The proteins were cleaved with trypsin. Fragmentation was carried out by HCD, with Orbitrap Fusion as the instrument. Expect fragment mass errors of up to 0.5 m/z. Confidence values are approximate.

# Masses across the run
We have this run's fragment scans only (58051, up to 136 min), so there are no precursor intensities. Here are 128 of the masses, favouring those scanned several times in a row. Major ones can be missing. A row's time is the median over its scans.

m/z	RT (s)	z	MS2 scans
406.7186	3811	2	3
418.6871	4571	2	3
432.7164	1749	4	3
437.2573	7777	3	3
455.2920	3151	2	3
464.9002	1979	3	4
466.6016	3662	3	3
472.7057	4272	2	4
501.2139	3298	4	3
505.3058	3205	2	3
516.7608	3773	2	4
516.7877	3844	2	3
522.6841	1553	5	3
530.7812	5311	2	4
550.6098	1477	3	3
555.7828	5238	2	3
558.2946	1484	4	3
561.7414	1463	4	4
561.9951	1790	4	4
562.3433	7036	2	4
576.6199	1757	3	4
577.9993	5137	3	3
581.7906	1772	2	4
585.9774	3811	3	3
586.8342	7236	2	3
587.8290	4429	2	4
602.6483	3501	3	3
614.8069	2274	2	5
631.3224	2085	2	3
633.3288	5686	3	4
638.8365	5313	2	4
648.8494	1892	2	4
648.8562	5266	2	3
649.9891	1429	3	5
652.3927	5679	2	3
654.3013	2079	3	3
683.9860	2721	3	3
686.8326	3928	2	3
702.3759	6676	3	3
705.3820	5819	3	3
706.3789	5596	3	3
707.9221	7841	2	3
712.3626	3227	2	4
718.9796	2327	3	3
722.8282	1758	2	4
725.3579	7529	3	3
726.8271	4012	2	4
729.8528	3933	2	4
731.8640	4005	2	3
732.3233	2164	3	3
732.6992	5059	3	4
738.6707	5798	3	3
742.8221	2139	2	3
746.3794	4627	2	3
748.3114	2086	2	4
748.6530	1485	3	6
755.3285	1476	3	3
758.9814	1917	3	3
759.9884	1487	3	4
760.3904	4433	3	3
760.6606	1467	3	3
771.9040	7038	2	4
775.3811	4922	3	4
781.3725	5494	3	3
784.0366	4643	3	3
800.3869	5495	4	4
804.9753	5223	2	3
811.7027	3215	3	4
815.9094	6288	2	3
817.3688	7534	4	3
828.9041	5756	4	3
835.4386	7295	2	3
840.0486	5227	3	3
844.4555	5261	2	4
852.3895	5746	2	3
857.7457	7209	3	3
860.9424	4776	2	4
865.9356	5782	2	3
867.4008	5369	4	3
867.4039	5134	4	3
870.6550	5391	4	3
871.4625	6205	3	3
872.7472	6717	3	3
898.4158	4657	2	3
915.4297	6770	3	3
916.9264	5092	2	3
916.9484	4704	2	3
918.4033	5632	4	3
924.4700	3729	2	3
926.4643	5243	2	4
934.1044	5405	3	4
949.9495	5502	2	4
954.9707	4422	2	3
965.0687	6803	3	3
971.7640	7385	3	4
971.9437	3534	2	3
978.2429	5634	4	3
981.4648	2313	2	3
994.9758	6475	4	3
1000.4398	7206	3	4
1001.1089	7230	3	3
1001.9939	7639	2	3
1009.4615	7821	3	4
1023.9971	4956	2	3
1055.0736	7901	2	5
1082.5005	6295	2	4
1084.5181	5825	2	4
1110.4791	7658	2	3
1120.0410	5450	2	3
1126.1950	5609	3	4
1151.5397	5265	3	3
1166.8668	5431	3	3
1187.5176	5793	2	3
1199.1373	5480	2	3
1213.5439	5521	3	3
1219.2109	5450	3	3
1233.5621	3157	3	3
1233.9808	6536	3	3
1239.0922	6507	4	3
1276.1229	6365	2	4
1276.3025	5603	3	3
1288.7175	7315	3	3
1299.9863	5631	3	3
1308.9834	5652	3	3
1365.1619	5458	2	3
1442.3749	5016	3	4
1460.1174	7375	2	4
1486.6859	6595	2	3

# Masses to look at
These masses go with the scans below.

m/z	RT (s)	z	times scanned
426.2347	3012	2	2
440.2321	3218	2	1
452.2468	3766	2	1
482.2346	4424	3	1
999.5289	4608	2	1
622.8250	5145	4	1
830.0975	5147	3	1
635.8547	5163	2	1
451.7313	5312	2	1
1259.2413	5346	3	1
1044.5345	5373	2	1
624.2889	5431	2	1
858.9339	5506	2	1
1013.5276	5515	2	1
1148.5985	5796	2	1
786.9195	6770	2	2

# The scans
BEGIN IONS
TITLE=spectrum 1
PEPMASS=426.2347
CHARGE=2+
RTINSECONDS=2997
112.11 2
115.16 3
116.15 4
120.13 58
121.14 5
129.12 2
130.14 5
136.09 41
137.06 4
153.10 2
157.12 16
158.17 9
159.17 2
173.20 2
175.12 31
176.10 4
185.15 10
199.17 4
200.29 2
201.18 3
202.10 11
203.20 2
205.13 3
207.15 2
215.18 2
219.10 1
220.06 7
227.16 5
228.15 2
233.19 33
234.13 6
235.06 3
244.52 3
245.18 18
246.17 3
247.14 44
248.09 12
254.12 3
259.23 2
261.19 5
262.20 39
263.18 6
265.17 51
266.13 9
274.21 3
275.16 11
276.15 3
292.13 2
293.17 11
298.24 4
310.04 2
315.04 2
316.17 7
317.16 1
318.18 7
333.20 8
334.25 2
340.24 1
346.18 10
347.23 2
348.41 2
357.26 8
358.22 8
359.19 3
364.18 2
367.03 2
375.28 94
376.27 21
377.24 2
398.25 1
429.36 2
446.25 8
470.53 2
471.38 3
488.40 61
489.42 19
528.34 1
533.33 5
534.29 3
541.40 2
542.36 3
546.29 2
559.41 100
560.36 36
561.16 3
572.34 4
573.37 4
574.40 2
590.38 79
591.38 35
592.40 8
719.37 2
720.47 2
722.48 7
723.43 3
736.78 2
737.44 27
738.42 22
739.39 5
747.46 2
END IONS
Interpretation: EYALLSR (99%)
Fragment ions: 559.41 (y5) | 375.28 (y3) | 590.38 (b5) | 488.40 (y4) | 265.17 (a2) | 136.09 (Imm-Y) | 262.20 (y2) | 560.36 (y5 isotope) | 591.38 (b5 isotope) | 175.12 (y1) | 376.27 (y3 isotope) | 489.42 (y4 isotope) | 157.12 (y1-H2O) | 275.16 (b2-H2O) | 293.17 (b2) | 346.18 (b3-H2O) | 358.22 (y3-NH3) | 357.26 (y3-H2O) | 722.48 (y6) | 572.34 (b5-H2O) | 723.43 (y6 isotope) | 471.38 (y4-NH3) | 359.19 (y3-NH3 isotope) | 542.36 (y5-NH3) | 541.40 (y5-H2O) | 364.18 (b3)

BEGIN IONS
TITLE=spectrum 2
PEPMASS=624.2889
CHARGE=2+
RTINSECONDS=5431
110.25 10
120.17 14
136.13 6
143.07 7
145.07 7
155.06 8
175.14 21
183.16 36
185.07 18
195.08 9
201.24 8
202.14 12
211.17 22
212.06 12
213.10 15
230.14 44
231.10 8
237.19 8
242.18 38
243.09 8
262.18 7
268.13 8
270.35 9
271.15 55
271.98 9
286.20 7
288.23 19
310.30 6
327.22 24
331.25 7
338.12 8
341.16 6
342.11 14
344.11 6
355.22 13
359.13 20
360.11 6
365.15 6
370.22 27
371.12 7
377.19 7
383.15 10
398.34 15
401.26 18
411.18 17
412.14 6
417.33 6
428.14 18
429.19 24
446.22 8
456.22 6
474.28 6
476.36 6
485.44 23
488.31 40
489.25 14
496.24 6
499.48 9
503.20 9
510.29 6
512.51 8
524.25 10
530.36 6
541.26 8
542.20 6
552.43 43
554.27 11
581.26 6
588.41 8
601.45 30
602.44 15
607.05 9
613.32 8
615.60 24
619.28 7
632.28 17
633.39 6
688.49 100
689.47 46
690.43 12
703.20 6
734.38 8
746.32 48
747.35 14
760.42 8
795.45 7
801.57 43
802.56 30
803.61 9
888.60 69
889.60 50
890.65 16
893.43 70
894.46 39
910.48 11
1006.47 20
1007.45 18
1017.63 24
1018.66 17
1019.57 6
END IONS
Interpretation: SGPLFNFDVHD (99%)
Fragment ions: 893.43 (y7) | 271.15 (y2) | 746.32 (y6) | 552.43 (y9++) | 894.46 (y7 isotope) | 242.18 (b3) | 370.22 (y3) | 327.22 (a4) | 615.60 (p-H2O++) | 1006.47 (y8) | 632.28 (y5) | 120.17 (Imm-F) | 747.35 (y6 isotope) | 355.22 (b4) | 110.25 (Imm-H) | 588.41 (a6) | 371.12 (y3 isotope) | 145.07 (b2) | 474.28 (a5) | 633.39 (y5 isotope)

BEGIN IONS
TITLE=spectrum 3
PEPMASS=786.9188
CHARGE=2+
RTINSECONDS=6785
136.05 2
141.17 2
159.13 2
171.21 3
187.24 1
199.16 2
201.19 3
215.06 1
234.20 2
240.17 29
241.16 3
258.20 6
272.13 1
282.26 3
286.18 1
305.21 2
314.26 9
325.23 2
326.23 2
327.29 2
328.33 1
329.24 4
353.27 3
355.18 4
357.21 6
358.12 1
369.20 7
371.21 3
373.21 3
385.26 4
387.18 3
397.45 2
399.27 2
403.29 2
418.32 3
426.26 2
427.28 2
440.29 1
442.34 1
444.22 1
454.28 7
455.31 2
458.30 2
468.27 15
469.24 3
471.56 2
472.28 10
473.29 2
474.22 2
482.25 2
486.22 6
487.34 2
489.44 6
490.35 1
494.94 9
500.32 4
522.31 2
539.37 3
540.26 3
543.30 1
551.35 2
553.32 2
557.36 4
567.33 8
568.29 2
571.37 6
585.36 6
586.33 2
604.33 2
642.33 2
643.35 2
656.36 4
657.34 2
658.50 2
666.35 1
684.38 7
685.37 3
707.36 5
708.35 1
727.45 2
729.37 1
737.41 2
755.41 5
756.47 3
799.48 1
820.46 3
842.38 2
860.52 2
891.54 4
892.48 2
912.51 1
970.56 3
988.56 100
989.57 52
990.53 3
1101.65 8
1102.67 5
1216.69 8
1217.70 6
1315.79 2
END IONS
Interpretation: GTVVDIPALCDALASK (90%)
Fragment ions: 988.56 (y10) | 989.57 (y10 isotope) | 240.17 (b3-H2O) | 472.28 (b5) | 494.94 (y10++) | 1216.69 (y12) | 1101.65 (y11) | 567.33 (b6-H2O) | 454.28 (b5-H2O) | 585.36 (b6) | 258.20 (b3) | 357.21 (b4) | 1217.70 (y12 isotope) | 489.44 (y5) | 707.36 (y7) | 1102.67 (y11 isotope) | 557.36 (a6) | 329.24 (a4) | 891.54 (y9) | 418.32 (y4) | 970.56 (y10-H2O) | 820.46 (y8) | 604.33 (y6) | 159.13 (b2) | 305.21 (y3) | 234.20 (y2) | 455.31 (b5-H2O isotope) | 473.29 (b5 isotope) | 892.48 (y9 isotope) | 490.35 (y5 isotope) | 358.12 (b4 isotope) | 708.35 (y7 isotope)

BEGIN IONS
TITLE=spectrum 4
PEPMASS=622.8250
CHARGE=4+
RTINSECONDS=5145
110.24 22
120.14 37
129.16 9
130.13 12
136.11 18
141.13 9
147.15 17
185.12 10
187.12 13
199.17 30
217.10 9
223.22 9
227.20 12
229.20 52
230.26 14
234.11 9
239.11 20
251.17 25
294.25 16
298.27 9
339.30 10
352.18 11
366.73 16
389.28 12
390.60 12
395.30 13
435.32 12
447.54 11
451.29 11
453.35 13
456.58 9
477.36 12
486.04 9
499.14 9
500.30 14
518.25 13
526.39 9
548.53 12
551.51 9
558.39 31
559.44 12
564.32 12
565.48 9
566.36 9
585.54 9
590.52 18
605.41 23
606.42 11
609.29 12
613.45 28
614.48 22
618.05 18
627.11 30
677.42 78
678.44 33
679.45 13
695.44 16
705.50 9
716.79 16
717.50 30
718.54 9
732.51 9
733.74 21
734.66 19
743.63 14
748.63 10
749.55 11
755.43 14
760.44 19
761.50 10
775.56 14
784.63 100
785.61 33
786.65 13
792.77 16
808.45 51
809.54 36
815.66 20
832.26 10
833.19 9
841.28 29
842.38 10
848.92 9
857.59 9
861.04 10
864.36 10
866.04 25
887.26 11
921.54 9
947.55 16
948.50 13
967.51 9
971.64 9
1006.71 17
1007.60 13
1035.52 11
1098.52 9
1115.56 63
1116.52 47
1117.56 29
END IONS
Interpretation: LLLHAEMLTITHPAYGNSMTFK (99%)
Fragment ions: 784.63 (y14++) | 677.42 (b6 or y12++) | 1115.56 (y10) | 808.45 (b7) | 1116.52 (y10 isotope) | 120.14 (Imm-F) | 558.39 (y10++) | 627.11 (y11++) | 199.17 (a2) | 613.45 (y5) | 110.24 (Imm-H) | 136.11 (Imm-Y) | 1006.71 (y18++) | 147.15 (y1) | 947.55 (y8) | 294.25 (y2) | 395.30 (y3) | 948.50 (y8 isotope) | 227.20 (b2) | 477.36 (b4) | 130.13 (y1-NH3) | 339.30 (b6++) | 129.16 (y1-H2O) | 921.54 (b8) | 526.39 (y4) | 1098.52 (y10-NH3 or b20++)

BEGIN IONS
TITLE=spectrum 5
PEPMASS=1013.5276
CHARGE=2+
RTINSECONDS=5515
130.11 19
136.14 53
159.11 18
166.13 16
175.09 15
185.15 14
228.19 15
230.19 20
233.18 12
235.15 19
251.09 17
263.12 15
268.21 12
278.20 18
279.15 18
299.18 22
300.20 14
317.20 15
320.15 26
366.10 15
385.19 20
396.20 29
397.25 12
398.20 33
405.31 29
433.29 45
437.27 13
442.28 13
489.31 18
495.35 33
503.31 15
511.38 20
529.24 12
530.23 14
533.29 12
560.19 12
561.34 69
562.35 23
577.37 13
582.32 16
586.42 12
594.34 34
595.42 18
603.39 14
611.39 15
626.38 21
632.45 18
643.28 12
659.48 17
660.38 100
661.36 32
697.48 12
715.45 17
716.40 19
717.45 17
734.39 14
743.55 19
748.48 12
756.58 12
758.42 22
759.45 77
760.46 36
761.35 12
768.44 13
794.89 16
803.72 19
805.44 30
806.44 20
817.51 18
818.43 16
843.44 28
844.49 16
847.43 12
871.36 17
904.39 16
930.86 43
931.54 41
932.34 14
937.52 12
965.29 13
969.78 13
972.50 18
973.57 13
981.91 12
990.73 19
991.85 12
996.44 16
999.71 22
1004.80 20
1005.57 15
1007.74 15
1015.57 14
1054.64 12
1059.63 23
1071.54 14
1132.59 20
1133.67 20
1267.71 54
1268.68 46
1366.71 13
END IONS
Interpretation: (fo)-HPGLQVVPVVEQPEAGWR (85%) / other (15%)
Fragment ions: 660.38 (b6) | 759.45 (b7) | 561.34 (b5) | 1267.71 (y11) | 1268.68 (y11 isotope) | 433.29 (b4) | 930.86 (y17++) | 760.46 (b7 isotope) | 661.36 (b6 isotope) | 405.31 (a4) | 843.44 (y7) | 320.15 (b3) | 562.35 (b5 isotope) | 1004.80 (p-H2O++) | 235.15 (a2) | 489.31 (y4) | 632.45 (a6) | 972.50 (y8) | 159.11 (Imm-W) | 715.45 (y6) | 844.49 (y7 isotope) | 166.13 (b1) | 263.12 (b2) | 175.09 (y1) | 1071.54 (y9) | 1366.71 (y12) | 973.57 (y8 isotope) | 937.52 (b9-H2O) | 533.29 (a5) | 1054.64 (b10) | 643.28 (b6-NH3)

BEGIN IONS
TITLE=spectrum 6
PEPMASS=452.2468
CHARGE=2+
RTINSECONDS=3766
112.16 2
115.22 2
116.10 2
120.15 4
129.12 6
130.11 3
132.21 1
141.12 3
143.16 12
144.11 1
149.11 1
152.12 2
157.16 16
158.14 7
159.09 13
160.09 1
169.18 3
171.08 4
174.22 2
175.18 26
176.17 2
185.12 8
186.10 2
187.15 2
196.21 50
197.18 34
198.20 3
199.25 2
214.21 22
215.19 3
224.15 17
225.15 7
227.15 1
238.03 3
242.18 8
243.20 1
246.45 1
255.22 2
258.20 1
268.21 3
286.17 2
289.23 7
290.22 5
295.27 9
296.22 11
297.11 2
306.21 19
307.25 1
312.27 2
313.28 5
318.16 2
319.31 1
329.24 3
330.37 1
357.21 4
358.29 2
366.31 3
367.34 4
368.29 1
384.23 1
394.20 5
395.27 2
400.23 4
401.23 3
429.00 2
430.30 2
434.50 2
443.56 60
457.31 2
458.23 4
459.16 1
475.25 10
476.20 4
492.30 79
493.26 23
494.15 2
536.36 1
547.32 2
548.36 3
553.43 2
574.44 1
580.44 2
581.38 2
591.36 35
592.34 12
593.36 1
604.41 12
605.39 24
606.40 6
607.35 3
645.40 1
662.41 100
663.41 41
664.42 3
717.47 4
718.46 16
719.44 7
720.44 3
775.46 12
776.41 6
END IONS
Interpretation: QLAVWMR (99%)
Fragment ions: 662.41 (y5) | 492.30 (y3) | 443.56 (p-H2O++) | 663.41 (y5 isotope) | 591.36 (y4) | 175.18 (y1) | 493.26 (y3 isotope) | 214.21 (a2) | 306.21 (y2) | 224.15 (b2-H2O) | 157.16 (y1-H2O) | 159.09 (Imm-W) | 592.34 (y4 isotope) | 775.46 (y6) | 296.22 (b3-NH3) | 475.25 (y3-NH3) | 295.27 (b3-H2O) | 242.18 (b2) | 289.23 (y2-NH3) | 776.41 (y6 isotope) | 394.20 (b4-H2O) | 313.28 (b3) | 476.20 (y3-NH3 isotope) | 581.38 (b5-NH3)

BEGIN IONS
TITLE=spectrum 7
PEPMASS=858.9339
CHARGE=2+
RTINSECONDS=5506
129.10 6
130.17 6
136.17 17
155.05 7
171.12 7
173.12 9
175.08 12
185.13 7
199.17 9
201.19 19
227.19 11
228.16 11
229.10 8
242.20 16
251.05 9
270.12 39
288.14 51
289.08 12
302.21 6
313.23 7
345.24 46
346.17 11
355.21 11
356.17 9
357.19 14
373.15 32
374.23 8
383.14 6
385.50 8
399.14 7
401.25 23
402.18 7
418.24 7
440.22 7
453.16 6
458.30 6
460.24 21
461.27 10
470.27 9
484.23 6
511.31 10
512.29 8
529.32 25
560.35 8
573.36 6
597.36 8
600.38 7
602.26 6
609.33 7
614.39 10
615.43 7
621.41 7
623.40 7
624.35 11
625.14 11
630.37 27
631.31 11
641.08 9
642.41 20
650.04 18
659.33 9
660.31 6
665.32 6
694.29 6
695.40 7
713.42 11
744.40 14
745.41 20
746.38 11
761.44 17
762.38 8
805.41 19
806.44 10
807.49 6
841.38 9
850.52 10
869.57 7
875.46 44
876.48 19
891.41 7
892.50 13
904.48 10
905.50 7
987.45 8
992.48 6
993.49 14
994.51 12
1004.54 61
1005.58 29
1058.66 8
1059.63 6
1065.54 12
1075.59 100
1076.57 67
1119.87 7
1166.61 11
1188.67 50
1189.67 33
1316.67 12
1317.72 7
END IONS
Interpretation: no peptide assigned

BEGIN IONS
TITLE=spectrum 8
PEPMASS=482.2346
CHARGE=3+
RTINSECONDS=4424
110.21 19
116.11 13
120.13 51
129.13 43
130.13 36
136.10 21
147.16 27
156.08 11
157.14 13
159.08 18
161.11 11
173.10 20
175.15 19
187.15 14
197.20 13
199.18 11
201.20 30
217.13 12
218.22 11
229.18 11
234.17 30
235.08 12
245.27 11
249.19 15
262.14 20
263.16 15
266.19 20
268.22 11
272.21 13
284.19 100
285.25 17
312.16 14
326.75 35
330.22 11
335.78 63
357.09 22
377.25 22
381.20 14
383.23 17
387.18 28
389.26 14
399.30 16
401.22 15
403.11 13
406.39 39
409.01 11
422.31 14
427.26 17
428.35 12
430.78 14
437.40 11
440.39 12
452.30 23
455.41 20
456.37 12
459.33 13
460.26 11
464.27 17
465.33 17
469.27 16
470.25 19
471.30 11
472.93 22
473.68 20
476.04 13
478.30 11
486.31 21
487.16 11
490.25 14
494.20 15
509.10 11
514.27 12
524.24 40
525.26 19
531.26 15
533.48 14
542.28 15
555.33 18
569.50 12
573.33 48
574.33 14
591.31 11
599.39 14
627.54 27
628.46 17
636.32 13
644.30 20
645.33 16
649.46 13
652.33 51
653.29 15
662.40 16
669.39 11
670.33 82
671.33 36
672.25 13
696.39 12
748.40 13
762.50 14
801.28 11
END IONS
Interpretation: NFDLTAIPCAN[+0.9840]HK (90%)
Fragment ions: 284.19 (y2) | 670.33 (y6) | 335.78 (y6++) | 120.13 (Imm-F) | 573.33 (y5) | 129.13 (y1-H2O) | 524.24 (b10++) | 671.33 (y6 isotope) | 234.17 (a2) | 147.16 (y1) | 452.30 (y4-H2O) | 377.25 (b3) | 262.14 (b2) | 266.19 (y2-H2O) | 110.21 (Imm-H) | 470.25 (y4) | 555.33 (y5-H2O) | 399.30 (y3) | 662.40 (b6) | 490.25 (b4) | 381.20 (y3-H2O) | 591.31 (b5) | 478.30 (y9++)

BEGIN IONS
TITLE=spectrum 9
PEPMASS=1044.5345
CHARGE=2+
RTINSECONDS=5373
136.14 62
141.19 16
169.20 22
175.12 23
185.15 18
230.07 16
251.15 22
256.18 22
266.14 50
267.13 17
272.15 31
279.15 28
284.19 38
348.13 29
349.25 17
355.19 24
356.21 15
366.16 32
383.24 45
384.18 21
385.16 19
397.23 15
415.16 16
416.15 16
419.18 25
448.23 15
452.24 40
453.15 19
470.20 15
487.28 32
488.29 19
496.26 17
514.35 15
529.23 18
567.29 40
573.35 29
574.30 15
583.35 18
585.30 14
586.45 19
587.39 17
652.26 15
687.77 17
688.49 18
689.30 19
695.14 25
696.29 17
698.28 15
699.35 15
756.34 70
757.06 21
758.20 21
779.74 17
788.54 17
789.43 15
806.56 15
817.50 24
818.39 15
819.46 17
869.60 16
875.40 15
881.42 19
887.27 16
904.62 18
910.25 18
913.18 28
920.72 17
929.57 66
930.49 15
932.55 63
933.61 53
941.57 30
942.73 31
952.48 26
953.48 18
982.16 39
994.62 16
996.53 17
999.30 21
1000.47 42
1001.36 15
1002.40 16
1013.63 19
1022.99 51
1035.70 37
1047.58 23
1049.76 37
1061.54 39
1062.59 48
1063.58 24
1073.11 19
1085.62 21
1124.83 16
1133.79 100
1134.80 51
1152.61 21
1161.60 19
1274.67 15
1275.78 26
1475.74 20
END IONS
Interpretation: VMPSVVSINVEGSTTVN(deam)TPR (40%) / VMPSVVSIN(deam)VEGSTTVNTPR (30%) / other (30%)
Localization is not certain.
Fragment ions (best match): 929.57 (y18++) | 1062.59 (y10) | 1035.70 (p-H2O++) | 272.15 (y2) | 1275.78 (y12) | 695.14 (y13++) | 355.19 (y3-H2O) | 1063.58 (y10 isotope) | 175.12 (y1) | 1475.74 (y14) | 1161.60 (y11) | 688.49 (y6) | 496.26 (b5-H2O) | 415.16 (b4) | 470.20 (y4-H2O) | 397.23 (b4-H2O) | 514.35 (b5)

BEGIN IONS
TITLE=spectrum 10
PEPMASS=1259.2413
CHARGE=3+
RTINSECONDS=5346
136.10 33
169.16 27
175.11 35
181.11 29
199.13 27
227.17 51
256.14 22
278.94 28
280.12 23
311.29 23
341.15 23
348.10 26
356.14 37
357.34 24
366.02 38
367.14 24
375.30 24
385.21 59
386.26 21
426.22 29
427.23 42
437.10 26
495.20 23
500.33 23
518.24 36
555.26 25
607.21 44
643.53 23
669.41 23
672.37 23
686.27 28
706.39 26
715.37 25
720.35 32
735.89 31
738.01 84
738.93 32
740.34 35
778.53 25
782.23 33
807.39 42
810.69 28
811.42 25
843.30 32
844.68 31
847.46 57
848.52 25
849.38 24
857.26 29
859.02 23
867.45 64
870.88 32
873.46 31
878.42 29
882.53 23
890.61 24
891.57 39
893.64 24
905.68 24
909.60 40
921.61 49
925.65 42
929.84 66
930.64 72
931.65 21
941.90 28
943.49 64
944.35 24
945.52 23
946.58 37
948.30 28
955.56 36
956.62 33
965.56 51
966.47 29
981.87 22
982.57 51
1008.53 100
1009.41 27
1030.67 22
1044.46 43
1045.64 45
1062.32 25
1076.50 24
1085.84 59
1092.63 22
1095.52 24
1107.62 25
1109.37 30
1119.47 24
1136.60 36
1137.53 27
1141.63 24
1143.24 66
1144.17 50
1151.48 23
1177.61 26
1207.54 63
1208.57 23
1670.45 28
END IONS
Interpretation: GSPEFPAQ(deam)ETPTTFPEEAPTVSPAVAQSNSSEEEAR (25%) / GSPEFPAQETPTTFPEEAPTVSPAVAQSNSSEEEAR as its M+1 isotope (25%) / GSPEFPAQETPTTFPEEAPTVSPAVAQ(deam)SNSSEEEAR (10%) / other (40%)
Fragment ions (best match): 1008.53 (y9) | 738.01 (y14++) | 929.84 (y18++) | 1143.24 (y22++) | 1207.54 (y11) | 965.56 (y19++) | 921.61 (y8) | 1045.64 (b10) | 807.39 (y7) | 1136.60 (y10) | 518.24 (b5) | 175.11 (y1) | 720.35 (y6) | 686.27 (b7) | 1009.41 (y9 isotope) | 1137.53 (y10 isotope) | 375.30 (y3) | 1119.47 (y10-NH3) | 1151.48 (b22++) | 1208.57 (y11 isotope) | 500.33 (b5-H2O)

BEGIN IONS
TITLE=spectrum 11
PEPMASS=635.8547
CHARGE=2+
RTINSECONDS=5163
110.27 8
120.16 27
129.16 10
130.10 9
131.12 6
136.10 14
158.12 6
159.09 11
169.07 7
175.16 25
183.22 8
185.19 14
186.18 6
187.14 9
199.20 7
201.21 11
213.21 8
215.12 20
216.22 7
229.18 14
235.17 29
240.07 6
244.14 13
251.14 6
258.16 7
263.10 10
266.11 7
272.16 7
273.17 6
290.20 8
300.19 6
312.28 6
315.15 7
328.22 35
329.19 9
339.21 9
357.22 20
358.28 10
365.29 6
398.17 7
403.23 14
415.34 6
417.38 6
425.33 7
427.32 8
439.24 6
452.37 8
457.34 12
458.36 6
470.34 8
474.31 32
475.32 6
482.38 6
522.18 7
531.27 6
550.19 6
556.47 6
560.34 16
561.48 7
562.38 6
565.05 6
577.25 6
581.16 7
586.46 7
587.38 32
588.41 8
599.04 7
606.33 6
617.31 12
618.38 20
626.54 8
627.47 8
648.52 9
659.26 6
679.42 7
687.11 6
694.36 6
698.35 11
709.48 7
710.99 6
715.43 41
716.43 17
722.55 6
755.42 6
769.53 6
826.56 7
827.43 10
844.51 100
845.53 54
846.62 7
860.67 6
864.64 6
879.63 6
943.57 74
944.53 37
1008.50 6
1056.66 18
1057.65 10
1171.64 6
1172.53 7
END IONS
Interpretation: VDIVEQLAIDR (99%)
Fragment ions: 844.51 (y7) | 943.57 (y8) | 845.53 (y7 isotope) | 715.43 (y6) | 944.53 (y8 isotope) | 328.22 (b3) | 474.31 (y4) | 587.38 (y5) | 175.16 (y1) | 215.12 (b2) | 1056.66 (y9) | 716.43 (y6 isotope) | 403.23 (y3) | 457.34 (y4-NH3) | 698.35 (y6-NH3) | 827.43 (y7-NH3) | 1057.65 (y9 isotope) | 187.14 (a2) | 427.32 (b4) | 290.20 (y2) | 588.41 (y5 isotope) | 272.16 (y2-H2O) | 826.56 (y7-H2O) | 556.47 (b5) | 158.12 (y1-NH3) | 475.32 (y4 isotope) | 769.53 (a7) | 300.19 (a3) | 1171.64 (y10)

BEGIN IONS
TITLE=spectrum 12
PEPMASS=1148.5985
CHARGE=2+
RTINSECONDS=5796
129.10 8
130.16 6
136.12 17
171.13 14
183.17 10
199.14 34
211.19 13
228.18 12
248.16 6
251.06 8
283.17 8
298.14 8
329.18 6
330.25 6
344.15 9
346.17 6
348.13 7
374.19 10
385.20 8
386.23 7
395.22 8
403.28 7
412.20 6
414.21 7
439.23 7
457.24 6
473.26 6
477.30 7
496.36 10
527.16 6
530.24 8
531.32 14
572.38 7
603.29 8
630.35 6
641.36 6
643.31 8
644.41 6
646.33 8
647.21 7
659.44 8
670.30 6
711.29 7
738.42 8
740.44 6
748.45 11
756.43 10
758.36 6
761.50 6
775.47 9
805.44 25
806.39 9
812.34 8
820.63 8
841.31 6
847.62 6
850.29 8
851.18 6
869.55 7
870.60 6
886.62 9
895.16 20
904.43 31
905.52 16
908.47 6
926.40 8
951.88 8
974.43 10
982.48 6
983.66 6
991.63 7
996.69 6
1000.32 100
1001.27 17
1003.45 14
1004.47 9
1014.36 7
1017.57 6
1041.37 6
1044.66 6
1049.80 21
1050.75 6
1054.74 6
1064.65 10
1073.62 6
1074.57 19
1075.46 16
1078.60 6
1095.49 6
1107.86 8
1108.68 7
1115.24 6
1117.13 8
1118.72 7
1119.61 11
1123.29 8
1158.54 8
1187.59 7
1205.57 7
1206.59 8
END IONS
Interpretation: VVVPIYCTSFLAVEEDKQQK (90%)
Fragment ions: 1000.32 (y17++) | 199.14 (b2) | 904.43 (y7) | 1049.80 (y18++) | 895.16 (y15++) | 1074.57 (y9) | 136.12 (Imm-Y) | 905.52 (y7 isotope) | 1075.46 (y9 isotope) | 1003.45 (y8) | 531.32 (y4) | 171.13 (a2) | 756.43 (b7-H2O) | 775.47 (y6) | 1004.47 (y8 isotope) | 385.20 (y3-H2O) | 646.33 (y5) | 129.10 (y1-H2O) | 395.22 (b4) | 298.14 (b3) | 1187.59 (y10) | 403.28 (y3) | 758.36 (y6-NH3)

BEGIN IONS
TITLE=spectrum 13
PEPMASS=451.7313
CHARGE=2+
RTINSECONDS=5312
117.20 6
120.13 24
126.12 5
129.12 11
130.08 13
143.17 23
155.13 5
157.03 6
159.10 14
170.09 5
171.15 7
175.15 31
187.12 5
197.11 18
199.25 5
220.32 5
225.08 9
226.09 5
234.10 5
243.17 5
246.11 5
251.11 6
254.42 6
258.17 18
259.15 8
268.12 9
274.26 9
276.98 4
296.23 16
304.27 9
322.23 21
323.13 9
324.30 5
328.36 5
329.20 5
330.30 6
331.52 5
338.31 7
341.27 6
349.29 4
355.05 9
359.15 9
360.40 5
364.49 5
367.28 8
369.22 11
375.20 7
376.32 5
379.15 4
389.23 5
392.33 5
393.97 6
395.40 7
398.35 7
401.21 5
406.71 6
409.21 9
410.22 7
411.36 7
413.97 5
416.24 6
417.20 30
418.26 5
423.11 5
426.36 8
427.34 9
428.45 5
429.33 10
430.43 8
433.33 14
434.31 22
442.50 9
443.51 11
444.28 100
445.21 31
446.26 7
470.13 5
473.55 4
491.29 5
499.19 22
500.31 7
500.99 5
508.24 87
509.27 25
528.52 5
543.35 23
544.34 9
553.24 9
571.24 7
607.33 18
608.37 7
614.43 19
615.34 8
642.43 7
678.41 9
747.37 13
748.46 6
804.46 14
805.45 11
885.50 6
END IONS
Interpretation: (pyro)-QLAVWM(ox)R (98%)
Fragment ions: 508.24 (y3) | 175.15 (y1) | 509.27 (y3 isotope) | 322.23 (y2) | 607.33 (y4) | 197.11 (a2) | 296.23 (b3) | 159.10 (Imm-W) | 678.41 (y5) | 304.27 (y4++ or y2-H2O) | 225.08 (b2) | 268.12 (a3) | 367.28 (a4) | 608.37 (y4 isotope) | 395.40 (b4)

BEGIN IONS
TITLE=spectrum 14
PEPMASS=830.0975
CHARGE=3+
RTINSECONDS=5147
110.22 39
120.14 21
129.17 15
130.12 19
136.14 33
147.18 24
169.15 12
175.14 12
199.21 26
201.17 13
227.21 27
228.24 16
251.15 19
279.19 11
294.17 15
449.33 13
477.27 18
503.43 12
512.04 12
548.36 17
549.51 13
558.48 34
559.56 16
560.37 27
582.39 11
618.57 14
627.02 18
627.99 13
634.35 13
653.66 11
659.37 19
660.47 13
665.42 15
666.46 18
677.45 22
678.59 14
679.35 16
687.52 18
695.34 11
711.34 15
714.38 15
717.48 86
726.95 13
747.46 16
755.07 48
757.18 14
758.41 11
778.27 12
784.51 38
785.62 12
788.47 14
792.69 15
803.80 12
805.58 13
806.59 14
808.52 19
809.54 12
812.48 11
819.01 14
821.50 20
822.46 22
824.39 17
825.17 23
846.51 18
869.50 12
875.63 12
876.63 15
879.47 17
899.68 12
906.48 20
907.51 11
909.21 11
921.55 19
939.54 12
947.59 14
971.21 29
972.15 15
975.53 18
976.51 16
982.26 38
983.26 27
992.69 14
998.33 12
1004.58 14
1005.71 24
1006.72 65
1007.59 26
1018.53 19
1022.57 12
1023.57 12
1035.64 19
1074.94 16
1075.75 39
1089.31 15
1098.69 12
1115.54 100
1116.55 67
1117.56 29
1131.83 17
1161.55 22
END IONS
Same neutral mass as scan 4, in a different charge state and at about the same time. Shared peaks include scan 4's b8, y1, y2, y8, y10, y10++, y11++ and y18++.
Interpretation: LLLHAEMLTITHPAYGNSMTFK (99%)
Fragment ions: 1115.54 (y10) | 717.48 (y19+++) | 1116.55 (y10 isotope) | 1006.72 (y18++) | 755.07 (y20+++) | 110.22 (Imm-H) | 982.26 (b18++) | 784.51 (y7 or y14++) | 558.48 (y10++) | 136.14 (Imm-Y) | 971.21 (y17++) | 227.21 (b2) | 199.21 (a2) | 147.18 (y1) | 677.45 (b6 or y12++) | 120.14 (Imm-F) | 906.48 (y16++) | 130.12 (y1-NH3) | 808.52 (b7) | 1018.53 (y9) | 921.55 (b8) | 687.52 (b12++) | 477.27 (b4) | 627.02 (y11++) | 1131.83 (y20++) | 824.39 (p-H2O+++) | 548.36 (b5) | 294.17 (y2) | 129.17 (y1-H2O) | 1004.58 (b9-H2O) | 947.59 (y8) | 512.04 (b9++) | 809.54 (b7 isotope) | 1022.57 (b9)

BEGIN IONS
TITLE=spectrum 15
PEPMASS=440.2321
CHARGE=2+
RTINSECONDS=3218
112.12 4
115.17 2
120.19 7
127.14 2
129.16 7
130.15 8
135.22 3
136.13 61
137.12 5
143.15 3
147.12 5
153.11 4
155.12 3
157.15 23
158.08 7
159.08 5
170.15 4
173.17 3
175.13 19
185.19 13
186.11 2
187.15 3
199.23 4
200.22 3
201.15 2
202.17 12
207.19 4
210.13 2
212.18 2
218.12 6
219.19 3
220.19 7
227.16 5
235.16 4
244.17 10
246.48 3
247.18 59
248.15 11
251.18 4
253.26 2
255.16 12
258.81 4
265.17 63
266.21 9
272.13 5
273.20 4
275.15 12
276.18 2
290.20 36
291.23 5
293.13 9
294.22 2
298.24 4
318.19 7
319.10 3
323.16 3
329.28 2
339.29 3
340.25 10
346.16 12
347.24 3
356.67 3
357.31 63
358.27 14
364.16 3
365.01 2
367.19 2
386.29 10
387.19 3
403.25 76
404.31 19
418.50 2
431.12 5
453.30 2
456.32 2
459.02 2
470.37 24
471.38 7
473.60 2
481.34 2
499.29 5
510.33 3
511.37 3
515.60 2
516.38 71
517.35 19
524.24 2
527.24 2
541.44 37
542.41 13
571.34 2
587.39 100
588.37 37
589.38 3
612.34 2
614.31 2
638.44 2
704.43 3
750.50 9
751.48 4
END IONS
Against scan 1, this peptide measures about 27.99 Da heavier. The peaks in common include that scan's b2, b3 and y1. Shifted by that mass: that scan's y2 to 290.20, y3 to 403.25, y4 to 516.38, y5 to 587.39, y6 to 750.50.
Interpretation: EYALLS(fo)R (90%)
Fragment ions: 587.39 (y5) | 403.25 (y3) | 516.38 (y4) | 265.17 (a2) | 136.13 (Imm-Y) | 588.37 (y5 isotope) | 290.20 (y2) | 157.15 (y1-H2O) | 404.31 (y3 isotope) | 175.13 (y1) | 517.35 (y4 isotope) | 346.16 (b3-H2O) | 275.15 (b2-H2O) | 386.29 (y3-NH3) | 293.13 (b2) | 750.50 (y6) | 499.29 (y4-NH3) | 272.13 (y2-H2O) | 751.48 (y6 isotope) | 364.16 (b3) | 387.19 (y3-NH3 isotope)

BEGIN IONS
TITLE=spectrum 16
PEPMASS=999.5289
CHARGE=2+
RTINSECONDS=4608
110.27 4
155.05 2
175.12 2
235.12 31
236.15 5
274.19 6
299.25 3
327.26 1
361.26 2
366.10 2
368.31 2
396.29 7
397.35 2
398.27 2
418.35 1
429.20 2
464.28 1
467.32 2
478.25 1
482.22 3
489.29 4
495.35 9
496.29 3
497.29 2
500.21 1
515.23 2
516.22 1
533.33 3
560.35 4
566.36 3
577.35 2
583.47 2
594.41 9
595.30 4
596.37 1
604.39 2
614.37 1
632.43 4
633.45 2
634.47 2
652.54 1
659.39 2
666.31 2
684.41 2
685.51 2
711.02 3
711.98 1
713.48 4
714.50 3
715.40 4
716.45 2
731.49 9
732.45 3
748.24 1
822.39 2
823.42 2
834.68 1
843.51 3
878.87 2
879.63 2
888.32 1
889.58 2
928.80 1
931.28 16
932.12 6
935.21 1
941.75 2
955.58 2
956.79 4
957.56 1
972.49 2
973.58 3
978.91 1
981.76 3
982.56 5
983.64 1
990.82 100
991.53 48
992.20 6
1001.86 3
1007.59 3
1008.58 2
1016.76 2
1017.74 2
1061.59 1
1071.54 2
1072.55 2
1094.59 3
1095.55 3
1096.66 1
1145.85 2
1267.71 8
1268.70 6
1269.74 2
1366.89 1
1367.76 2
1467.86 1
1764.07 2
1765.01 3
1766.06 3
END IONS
Compared with scan 5, the neutral mass is about 28.00 Da lighter. Recurring here: scan 5's y1, y4, y6, y7, y8, y9, y11 and y17++. Shifted by that mass: scan 5's b2 to 235.12, b5 to 533.33, b6 to 632.43, b7 to 731.49.
Interpretation: HPGLQVVPVVEQPEAGWR (99%)
Fragment ions: 990.82 (p-H2O++) | 235.12 (b2) | 931.28 (y17++) | 731.49 (b7) | 1267.71 (y11) | 1268.70 (y11 isotope) | 274.19 (b3-H2O) | 713.48 (b7-H2O) | 632.43 (b6) | 715.40 (y6) | 489.29 (y4) | 843.51 (y7) | 533.33 (b5) | 732.45 (b7 isotope) | 1765.01 (y16 isotope) | 175.12 (y1) | 1071.54 (y9) | 972.49 (y8) | 604.39 (a6) | 633.45 (b6 isotope) | 1764.07 (y16) | 716.45 (y6 isotope) | 361.26 (y2) | 1072.55 (y9 isotope)

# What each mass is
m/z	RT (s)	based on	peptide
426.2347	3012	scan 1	EYALLSR
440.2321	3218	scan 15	EYALLS(fo)R
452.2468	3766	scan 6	QLAVWMR
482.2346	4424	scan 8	NFDLTAIPCAN[+0.9840]HK
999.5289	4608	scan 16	HPGLQVVPVVEQPEAGWR
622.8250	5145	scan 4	LLLHAEMLTITHPAYGNSMTFK
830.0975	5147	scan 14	LLLHAEMLTITHPAYGNSMTFK
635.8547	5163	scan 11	VDIVEQLAIDR
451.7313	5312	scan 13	(pyro)-QLAVWM(ox)R
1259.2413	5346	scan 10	GSPEFPAQ(deam)ETPTTFPEEAPTVSPAVAQSNSSEEEAR (only a guess)
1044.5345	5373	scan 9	VMPSVVSINVEGSTTVN(deam)TPR (only a guess)
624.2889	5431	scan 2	SGPLFNFDVHD
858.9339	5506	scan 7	not assigned
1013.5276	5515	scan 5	(fo)-HPGLQVVPVVEQPEAGWR
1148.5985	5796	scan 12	VVVPIYCTSFLAVEEDKQQK
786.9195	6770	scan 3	GTVVDIPALCDALASK